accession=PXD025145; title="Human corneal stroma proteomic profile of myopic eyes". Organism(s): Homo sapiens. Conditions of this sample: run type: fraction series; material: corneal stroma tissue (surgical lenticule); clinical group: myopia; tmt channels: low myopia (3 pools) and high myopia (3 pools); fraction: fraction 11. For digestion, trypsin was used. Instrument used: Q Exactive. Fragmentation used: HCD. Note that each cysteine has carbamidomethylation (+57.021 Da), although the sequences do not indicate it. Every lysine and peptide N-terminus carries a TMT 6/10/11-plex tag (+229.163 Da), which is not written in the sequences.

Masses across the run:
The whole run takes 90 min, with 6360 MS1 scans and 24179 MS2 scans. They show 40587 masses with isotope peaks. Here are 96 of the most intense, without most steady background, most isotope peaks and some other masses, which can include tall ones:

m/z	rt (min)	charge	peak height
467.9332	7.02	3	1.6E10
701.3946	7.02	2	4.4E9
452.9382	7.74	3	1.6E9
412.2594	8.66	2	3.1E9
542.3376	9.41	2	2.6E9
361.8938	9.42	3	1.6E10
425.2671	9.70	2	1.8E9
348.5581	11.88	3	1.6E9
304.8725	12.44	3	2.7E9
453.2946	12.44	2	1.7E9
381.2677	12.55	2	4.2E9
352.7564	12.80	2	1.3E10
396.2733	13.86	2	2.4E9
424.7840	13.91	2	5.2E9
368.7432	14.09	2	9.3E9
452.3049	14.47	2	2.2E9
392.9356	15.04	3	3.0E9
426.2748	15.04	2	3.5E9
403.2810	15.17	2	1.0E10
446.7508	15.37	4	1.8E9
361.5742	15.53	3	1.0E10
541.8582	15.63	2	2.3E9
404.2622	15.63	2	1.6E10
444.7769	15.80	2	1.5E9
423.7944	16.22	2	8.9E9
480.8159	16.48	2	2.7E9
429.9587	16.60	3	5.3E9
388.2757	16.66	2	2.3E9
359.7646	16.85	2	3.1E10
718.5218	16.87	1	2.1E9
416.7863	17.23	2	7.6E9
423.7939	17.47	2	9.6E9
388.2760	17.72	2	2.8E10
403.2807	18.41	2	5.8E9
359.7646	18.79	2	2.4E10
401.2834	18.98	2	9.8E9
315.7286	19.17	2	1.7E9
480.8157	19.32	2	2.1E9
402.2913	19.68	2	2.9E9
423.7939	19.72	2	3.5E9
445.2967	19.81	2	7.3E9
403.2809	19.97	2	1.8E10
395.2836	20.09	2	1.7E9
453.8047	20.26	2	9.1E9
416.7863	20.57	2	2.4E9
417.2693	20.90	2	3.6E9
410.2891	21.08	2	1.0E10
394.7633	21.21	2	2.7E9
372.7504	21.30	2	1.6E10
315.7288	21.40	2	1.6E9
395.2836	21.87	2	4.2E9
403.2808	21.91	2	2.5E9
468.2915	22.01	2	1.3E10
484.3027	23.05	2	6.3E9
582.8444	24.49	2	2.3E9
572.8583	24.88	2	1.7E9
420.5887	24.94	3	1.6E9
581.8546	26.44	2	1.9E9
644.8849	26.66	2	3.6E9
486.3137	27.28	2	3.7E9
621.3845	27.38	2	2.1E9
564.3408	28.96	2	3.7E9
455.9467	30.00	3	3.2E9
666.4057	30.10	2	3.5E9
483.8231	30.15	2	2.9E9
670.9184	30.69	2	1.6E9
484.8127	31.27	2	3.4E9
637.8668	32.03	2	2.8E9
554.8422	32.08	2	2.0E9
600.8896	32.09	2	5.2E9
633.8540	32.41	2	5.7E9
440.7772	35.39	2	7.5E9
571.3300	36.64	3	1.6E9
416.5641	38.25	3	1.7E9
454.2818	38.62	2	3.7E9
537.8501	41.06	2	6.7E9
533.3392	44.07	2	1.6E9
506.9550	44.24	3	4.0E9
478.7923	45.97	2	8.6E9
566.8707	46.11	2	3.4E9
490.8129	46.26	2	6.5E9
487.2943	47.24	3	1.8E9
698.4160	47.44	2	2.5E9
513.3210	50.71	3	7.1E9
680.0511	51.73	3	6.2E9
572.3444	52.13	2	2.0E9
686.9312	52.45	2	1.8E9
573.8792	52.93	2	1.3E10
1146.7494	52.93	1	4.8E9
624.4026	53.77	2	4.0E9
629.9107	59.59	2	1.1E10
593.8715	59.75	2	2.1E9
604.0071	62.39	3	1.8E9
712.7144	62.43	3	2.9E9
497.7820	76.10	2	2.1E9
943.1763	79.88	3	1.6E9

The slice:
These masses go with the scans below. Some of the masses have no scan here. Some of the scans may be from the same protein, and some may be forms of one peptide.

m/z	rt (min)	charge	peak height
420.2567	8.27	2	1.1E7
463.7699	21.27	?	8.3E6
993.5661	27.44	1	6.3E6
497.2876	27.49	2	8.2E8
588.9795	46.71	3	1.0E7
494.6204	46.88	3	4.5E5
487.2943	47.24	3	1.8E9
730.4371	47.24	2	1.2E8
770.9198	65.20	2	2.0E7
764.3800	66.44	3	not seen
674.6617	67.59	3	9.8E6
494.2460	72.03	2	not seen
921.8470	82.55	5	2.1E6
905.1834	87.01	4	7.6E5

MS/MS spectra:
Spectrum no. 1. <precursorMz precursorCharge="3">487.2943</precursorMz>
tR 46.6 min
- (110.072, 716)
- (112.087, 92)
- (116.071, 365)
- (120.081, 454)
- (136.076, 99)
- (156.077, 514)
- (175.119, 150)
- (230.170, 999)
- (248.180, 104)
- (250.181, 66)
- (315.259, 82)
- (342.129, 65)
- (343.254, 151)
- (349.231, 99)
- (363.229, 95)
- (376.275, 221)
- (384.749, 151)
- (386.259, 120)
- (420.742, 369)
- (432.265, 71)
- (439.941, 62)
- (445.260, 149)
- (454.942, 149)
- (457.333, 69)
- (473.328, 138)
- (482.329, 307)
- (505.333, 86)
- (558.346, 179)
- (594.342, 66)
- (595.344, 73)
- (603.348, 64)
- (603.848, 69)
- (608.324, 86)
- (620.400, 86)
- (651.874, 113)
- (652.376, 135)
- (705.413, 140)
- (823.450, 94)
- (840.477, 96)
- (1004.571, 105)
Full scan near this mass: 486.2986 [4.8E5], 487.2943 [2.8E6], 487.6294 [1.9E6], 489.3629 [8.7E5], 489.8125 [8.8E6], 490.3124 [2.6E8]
Peptide call: IRPEDFKP, 99%
Matched peaks: {"112.09": "R-NH3 immonium", "116.07": "y1", "120.08": "F immonium", "230.17": "intact tag", "250.18": "b2²⁺", "315.26": "a1", "342.13": "internal PED", "343.25": "b1", "363.23": "b4²⁺", "420.74": "b5²⁺", "473.33": "y2", "482.33": "b2-NH3", "620.40": "y3", "823.45": "b5-NH3", "840.48": "b5"}

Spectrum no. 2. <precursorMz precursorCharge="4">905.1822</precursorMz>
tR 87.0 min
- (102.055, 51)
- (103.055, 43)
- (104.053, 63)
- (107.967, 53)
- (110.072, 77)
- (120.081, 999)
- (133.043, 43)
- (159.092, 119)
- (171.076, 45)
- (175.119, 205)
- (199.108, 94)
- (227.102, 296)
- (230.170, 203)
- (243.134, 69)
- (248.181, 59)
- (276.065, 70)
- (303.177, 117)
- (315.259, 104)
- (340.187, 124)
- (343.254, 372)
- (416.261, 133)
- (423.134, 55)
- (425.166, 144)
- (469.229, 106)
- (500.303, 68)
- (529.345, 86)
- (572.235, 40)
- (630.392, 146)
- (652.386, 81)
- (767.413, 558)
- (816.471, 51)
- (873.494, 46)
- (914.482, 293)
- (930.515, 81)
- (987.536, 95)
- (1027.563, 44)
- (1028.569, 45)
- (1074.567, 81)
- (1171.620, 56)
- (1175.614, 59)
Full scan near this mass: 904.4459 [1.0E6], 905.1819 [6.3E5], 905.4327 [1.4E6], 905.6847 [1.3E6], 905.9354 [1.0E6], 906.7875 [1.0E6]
Peptide call: LPPDDFLGSPELEVFCDMETSGGGWTIIQR plus a sodium ion in place of a proton (+21.982 Da), site not determined, 90%
Matched peaks: {"102.06": "E immonium", "104.05": "M immonium", "120.08": "F immonium", "133.04": "C(cam) immonium", "159.09": "W immonium", "175.12": "y1", "199.11": "internal PE-CO", "227.10": "internal PE", "230.17": "intact tag", "243.13": "internal EL", "303.18": "y2", "315.26": "a1", "340.19": "internal PEL", "343.25": "b1", "416.26": "y3", "425.17": "internal PPDD", "469.23": "internal PELE", "529.35": "y4", "572.24": "internal PPDDF", "630.39": "y5", "652.39": "b4", "767.41": "b5", "816.47": "y6", "873.49": "y7", "914.48": "b6", "930.52": "y8", "987.54": "y9", "1027.56": "b7", "1028.57": "b7+i", "1074.57": "y10", "1171.62": "b9", "1175.61": "y11"}

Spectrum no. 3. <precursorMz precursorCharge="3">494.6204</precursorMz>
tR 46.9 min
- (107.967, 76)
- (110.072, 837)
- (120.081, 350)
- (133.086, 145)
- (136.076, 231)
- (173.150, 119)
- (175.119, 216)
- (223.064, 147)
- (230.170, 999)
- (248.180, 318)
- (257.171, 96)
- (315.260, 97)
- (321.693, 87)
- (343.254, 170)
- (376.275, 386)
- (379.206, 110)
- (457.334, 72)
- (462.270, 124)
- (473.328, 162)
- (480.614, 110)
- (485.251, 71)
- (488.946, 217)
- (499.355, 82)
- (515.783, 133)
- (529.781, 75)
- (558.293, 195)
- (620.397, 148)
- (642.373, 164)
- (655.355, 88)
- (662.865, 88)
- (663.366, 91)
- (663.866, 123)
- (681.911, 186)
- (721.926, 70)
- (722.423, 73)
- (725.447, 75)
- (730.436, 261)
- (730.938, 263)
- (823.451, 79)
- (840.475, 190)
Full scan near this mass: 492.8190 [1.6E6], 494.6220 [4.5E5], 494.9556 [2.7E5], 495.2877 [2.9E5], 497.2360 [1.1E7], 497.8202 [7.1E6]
Peptide call: not identified

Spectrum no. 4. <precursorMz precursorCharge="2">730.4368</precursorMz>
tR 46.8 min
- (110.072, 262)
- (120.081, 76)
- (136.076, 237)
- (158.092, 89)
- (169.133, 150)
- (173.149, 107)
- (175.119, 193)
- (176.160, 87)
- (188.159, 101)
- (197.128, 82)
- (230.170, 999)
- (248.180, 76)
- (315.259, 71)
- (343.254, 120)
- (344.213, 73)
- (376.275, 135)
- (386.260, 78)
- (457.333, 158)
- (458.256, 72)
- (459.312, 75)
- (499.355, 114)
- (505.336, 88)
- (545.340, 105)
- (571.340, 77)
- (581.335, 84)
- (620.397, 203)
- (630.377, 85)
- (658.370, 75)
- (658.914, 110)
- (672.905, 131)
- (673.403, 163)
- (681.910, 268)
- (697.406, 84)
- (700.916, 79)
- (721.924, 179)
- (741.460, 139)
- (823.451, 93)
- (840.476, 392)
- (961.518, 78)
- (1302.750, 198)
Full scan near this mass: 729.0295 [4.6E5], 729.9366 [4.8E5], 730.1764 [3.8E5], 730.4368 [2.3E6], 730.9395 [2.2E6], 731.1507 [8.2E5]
Same neutral mass as scan 1, at another charge and at about the same time. The peaks in common include that scan's b1, b5 and y3.
Peptide call: IRPEDFKP, 90%
Matched peaks: {"120.08": "F immonium", "230.17": "intact tag", "315.26": "a1", "343.25": "b1", "499.36": "b2", "620.40": "y3", "672.91": "b7²⁺", "673.40": "b7²⁺+i", "721.92": "precursor-NH3²⁺", "823.45": "b5-NH3", "840.48": "b5", "961.52": "y6"}

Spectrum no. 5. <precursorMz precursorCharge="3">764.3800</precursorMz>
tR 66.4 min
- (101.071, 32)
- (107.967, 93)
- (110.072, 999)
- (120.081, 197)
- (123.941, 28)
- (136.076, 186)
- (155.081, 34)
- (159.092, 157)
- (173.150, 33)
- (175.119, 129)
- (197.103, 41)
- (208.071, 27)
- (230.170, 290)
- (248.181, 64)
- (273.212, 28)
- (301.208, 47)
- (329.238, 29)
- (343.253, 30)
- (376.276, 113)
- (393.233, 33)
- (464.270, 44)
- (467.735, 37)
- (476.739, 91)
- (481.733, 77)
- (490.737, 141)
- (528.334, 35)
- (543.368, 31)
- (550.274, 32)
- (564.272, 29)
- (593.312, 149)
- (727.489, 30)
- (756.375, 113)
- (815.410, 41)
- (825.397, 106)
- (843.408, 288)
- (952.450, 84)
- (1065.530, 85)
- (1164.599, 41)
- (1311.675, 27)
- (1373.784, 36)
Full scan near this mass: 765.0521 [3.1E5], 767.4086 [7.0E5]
Peptide call: YAEYSHFVLGNELNSYR, 99%
Matched peaks: {"110.07": "H immonium", "120.08": "F immonium", "136.08": "Y immonium", "175.12": "y1", "230.17": "intact tag", "393.23": "b1", "464.27": "b2", "481.73": "b6-H2O²⁺", "490.74": "b6²⁺", "564.27": "b7²⁺", "593.31": "b3", "756.38": "b4", "815.41": "a5", "825.40": "b5-H2O", "843.41": "b5", "952.45": "y8", "1065.53": "y9", "1164.60": "y10", "1311.68": "y11"}

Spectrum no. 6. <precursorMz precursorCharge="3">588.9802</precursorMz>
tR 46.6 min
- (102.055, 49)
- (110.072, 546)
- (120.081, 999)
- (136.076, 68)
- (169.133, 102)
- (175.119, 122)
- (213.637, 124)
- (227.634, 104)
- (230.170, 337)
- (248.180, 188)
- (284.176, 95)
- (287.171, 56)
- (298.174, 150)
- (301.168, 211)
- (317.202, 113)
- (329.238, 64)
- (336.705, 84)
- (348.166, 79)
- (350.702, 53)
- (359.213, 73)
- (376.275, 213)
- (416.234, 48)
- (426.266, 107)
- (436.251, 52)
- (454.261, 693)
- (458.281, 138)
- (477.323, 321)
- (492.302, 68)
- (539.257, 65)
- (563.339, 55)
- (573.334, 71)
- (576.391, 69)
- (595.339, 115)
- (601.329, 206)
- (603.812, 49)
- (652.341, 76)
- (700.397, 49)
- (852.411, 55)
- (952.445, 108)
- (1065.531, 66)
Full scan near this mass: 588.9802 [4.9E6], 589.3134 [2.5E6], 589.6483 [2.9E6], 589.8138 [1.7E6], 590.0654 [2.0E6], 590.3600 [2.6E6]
Compared with scan 5, this peptide measures about 526.20 Da lighter. Recurring here: scan 5's y1, y8 and y9. Shifted by that mass, divided by the ion's charge: that scan's b5 to 317.20 (b1 here), b6²⁺ to 227.63 (b2²⁺ here), b7²⁺ to 301.17 (b3²⁺ here).
Peptide call: SHFVLGNELNSYR, 99%
Matched peaks: {"102.06": "E immonium", "110.07": "H immonium", "120.08": "F immonium", "136.08": "Y immonium", "175.12": "y1", "227.63": "b2²⁺", "230.17": "intact tag", "301.17": "b3²⁺", "317.20": "b1", "350.70": "b4²⁺", "426.27": "a2", "436.25": "b2-H2O", "454.26": "b2", "539.26": "y4", "573.33": "a3", "601.33": "b3", "652.34": "y5", "700.40": "b4", "952.45": "y8", "1065.53": "y9"}

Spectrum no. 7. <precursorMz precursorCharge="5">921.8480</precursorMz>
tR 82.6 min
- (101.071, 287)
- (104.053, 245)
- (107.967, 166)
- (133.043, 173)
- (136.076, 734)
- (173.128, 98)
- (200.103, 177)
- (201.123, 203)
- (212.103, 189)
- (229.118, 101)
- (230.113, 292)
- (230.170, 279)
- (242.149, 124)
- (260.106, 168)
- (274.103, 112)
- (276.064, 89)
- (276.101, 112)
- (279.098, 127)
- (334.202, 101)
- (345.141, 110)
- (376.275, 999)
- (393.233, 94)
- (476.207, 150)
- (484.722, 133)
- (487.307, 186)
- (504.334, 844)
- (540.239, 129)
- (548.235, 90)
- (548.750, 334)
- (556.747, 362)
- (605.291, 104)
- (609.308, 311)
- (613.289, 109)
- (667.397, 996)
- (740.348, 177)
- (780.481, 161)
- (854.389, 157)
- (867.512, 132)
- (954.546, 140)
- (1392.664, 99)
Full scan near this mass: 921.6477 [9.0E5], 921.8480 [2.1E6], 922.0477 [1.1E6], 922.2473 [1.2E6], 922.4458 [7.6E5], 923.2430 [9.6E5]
Peptide call: YSEMNNQIDIM(+15.99)QLQAAQTVTQTSADAIYDCSSLYQK at M+2, 85%
Matched peaks: {"101.07": "Q immonium", "104.05": "M immonium", "133.04": "C(cam) immonium", "136.08": "Y immonium", "173.13": "internal TV-CO", "200.10": "internal QA", "201.12": "internal TV", "212.10": "internal QT-H2O", "229.12": "internal ID", "230.11": "internal QT", "230.17": "intact tag", "242.15": "internal QI", "274.10": "internal SAD", "276.06": "internal DC", "276.10": "internal M(+15.99)Q", "279.10": "internal YD", "334.20": "y3²⁺", "345.14": "internal SADA", "376.28": "y1", "393.23": "b1", "487.31": "y2-NH3", "504.33": "y2", "609.31": "b3", "667.40": "y3", "740.35": "b4", "780.48": "y4", "854.39": "b5", "867.51": "y5", "954.55": "y6", "1392.66": "y9"}

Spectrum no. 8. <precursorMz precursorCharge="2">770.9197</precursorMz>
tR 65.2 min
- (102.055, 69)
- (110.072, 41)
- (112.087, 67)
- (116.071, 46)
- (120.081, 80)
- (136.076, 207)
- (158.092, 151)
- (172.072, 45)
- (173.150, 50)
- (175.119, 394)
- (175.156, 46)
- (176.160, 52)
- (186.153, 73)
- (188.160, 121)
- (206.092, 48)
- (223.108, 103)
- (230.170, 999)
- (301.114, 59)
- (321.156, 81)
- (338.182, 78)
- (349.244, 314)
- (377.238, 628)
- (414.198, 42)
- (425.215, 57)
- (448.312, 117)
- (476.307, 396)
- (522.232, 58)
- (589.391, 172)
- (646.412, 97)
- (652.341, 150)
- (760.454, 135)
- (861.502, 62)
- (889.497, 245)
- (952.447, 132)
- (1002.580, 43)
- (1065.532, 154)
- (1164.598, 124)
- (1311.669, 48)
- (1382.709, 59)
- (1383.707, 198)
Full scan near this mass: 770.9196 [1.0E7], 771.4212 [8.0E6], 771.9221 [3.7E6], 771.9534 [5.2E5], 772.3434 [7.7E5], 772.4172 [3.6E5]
Relative to scan 6, the neutral mass is about 224.09 Da lighter. The peaks in common include that scan's y1, y5, y8 and y9. Moved by the same mass: scan 6's b3 to 377.24 (b1 here), b4 to 476.31 (b2 here).
Peptide call: FVLGNELNSYR, 99%
Matched peaks: {"102.06": "E immonium", "112.09": "R-NH3 immonium", "120.08": "F immonium", "136.08": "Y immonium", "158.09": "y1-NH3", "172.07": "internal GN", "175.12": "y1", "230.17": "intact tag", "301.11": "internal GNE", "321.16": "y2-NH3", "338.18": "y2", "349.24": "a1", "377.24": "b1", "414.20": "internal LGNE", "425.22": "y3", "448.31": "a2", "476.31": "b2", "522.23": "y4-NH3", "589.39": "b3", "646.41": "b4", "652.34": "y5", "760.45": "b5", "861.50": "a6", "889.50": "b6", "952.45": "y8", "1002.58": "b7", "1065.53": "y9", "1164.60": "y10"}

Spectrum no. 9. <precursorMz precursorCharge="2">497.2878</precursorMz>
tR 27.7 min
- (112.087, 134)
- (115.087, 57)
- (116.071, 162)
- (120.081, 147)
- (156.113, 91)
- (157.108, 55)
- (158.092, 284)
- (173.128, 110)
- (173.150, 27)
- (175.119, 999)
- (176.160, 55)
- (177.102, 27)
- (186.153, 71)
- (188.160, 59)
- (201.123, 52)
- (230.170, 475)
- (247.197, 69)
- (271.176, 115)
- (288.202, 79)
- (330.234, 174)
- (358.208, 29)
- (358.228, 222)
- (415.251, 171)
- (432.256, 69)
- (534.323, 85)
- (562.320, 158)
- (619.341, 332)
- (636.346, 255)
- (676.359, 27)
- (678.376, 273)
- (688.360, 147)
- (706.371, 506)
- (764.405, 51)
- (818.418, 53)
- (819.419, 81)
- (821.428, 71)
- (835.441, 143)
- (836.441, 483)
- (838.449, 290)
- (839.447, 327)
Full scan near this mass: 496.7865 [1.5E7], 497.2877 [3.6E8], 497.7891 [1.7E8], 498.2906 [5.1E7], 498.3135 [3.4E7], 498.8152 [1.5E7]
Peptide call: QGFGSIR, 98%
Matched peaks: {"112.09": "R-NH3 immonium", "120.08": "F immonium", "157.11": "y1-H2O", "158.09": "y1-NH3", "173.13": "internal SI-CO", "175.12": "y1", "201.12": "internal SI", "230.17": "intact tag", "271.18": "y2-NH3", "288.20": "y2", "330.23": "a1", "358.21": "y3-NH3", "358.23": "b1", "415.25": "b2", "432.26": "y4", "534.32": "a3", "562.32": "b3", "619.34": "b4", "636.35": "y6", "678.38": "a5", "688.36": "b5-H2O", "706.37": "b5"}

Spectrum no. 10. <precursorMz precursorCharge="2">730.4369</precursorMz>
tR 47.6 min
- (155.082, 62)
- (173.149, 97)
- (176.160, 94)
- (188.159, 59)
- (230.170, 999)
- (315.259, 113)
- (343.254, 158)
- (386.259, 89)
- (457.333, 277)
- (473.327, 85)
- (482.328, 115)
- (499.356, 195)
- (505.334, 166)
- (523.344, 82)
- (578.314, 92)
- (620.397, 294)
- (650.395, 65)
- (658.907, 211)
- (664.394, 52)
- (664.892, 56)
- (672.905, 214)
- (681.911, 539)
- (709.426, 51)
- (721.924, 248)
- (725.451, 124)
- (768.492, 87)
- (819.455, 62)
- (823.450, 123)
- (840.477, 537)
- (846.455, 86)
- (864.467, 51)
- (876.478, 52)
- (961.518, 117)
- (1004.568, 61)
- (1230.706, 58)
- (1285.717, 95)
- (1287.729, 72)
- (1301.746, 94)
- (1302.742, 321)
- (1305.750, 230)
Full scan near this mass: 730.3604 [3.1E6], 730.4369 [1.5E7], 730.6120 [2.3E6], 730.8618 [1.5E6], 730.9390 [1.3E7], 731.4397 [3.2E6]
Same precursor as scan 4. Recurring here: scan 4's b1, b2, b5, b7²⁺, y3 and y6.
Peptide call: IRPEDFKP, 99%
Matched peaks: {"230.17": "intact tag", "315.26": "a1", "343.25": "b1", "473.33": "y2", "482.33": "b2-NH3", "499.36": "b2", "620.40": "y3", "664.39": "b7-NH3²⁺", "664.89": "b7-NH3²⁺+i", "672.91": "b7²⁺", "721.92": "precursor-NH3²⁺", "725.45": "b4", "823.45": "b5-NH3", "840.48": "b5", "846.46": "y5-H2O", "864.47": "y5", "961.52": "y6"}

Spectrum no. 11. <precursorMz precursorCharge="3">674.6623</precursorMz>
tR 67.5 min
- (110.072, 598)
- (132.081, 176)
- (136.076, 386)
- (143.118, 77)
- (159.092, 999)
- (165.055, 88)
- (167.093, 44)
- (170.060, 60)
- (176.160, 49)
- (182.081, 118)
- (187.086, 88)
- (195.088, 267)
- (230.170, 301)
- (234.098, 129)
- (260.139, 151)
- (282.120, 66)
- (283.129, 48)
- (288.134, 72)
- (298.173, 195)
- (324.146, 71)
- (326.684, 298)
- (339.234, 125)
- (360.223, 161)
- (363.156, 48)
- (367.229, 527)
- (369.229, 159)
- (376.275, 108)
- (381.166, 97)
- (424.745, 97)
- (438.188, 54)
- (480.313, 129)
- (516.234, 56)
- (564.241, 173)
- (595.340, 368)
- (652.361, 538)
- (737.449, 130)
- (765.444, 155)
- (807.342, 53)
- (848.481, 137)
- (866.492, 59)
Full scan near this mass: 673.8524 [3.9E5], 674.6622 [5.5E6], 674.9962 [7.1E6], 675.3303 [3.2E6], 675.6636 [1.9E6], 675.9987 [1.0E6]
Peptide call: HLDGITWYGWHGSTY, 99%
Matched peaks: {"110.07": "H immonium", "136.08": "Y immonium", "159.09": "W immonium", "167.09": "internal HG-CO", "182.08": "y1", "195.09": "internal HG", "230.17": "intact tag", "260.14": "internal TW-CO", "282.12": "internal HGS", "283.13": "y2", "288.13": "internal TW", "298.17": "b3²⁺", "324.15": "internal WH", "326.68": "b4²⁺", "339.23": "a1", "367.23": "b1", "381.17": "internal GWH", "424.75": "b6-H2O²⁺", "438.19": "internal GWHG", "480.31": "b2", "564.24": "y5", "595.34": "b3", "652.36": "b4", "737.45": "a5", "765.44": "b5", "807.34": "y7", "848.48": "b6-H2O", "866.49": "b6"}

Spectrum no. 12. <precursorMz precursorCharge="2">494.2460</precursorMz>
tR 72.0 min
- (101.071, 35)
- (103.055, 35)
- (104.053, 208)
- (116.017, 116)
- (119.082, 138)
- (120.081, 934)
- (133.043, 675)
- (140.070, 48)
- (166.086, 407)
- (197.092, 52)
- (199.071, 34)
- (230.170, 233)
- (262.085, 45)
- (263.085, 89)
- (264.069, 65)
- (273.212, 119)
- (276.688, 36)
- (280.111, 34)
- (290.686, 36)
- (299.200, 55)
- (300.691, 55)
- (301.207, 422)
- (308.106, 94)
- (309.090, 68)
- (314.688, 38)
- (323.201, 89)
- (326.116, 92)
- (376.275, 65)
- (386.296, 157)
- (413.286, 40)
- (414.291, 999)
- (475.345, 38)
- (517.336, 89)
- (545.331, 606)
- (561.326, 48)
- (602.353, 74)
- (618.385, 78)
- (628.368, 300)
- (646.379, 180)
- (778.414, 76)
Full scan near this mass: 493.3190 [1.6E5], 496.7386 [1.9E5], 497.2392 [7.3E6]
Peptide call: no reliable match

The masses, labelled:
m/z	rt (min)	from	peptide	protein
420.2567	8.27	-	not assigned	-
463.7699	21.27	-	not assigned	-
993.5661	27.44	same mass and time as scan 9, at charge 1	QGFGSIR	ANGPTL7
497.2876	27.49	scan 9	QGFGSIR	ANGPTL7
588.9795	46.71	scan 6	SHFVLGNELNSYR	ANGPTL7
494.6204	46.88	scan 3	not assigned	-
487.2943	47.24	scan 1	IRPEDFKP	ANGPTL7
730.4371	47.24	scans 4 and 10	IRPEDFKP	ANGPTL7
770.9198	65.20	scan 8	FVLGNELNSYR	ANGPTL7
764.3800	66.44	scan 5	YAEYSHFVLGNELNSYR	ANGPTL7
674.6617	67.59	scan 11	HLDGITWYGWHGSTY	ANGPTL7
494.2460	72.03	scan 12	not assigned	-
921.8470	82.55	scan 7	YSEMNNQIDIM(+15.99)QLQAAQTVTQTSADAIYDCSSLYQK at M+2	ANGPTL7
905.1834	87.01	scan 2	LPPDDFLGSPELEVFCDMETSGGGWTIIQR + a sodium ion in place of a proton (+21.982 Da) (site open)	ANGPTL7

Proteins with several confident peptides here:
- Scans 1, 2, 4, 5, 6, 7, 8, 9, 10 and 11: 8 peptides of Angiopoietin-related protein 7 (ANGPTL7, O43827). These scans cover residues 102-137, 147-176, 193-199, 232-248, 316-330 and 339-346 of its 346 residues.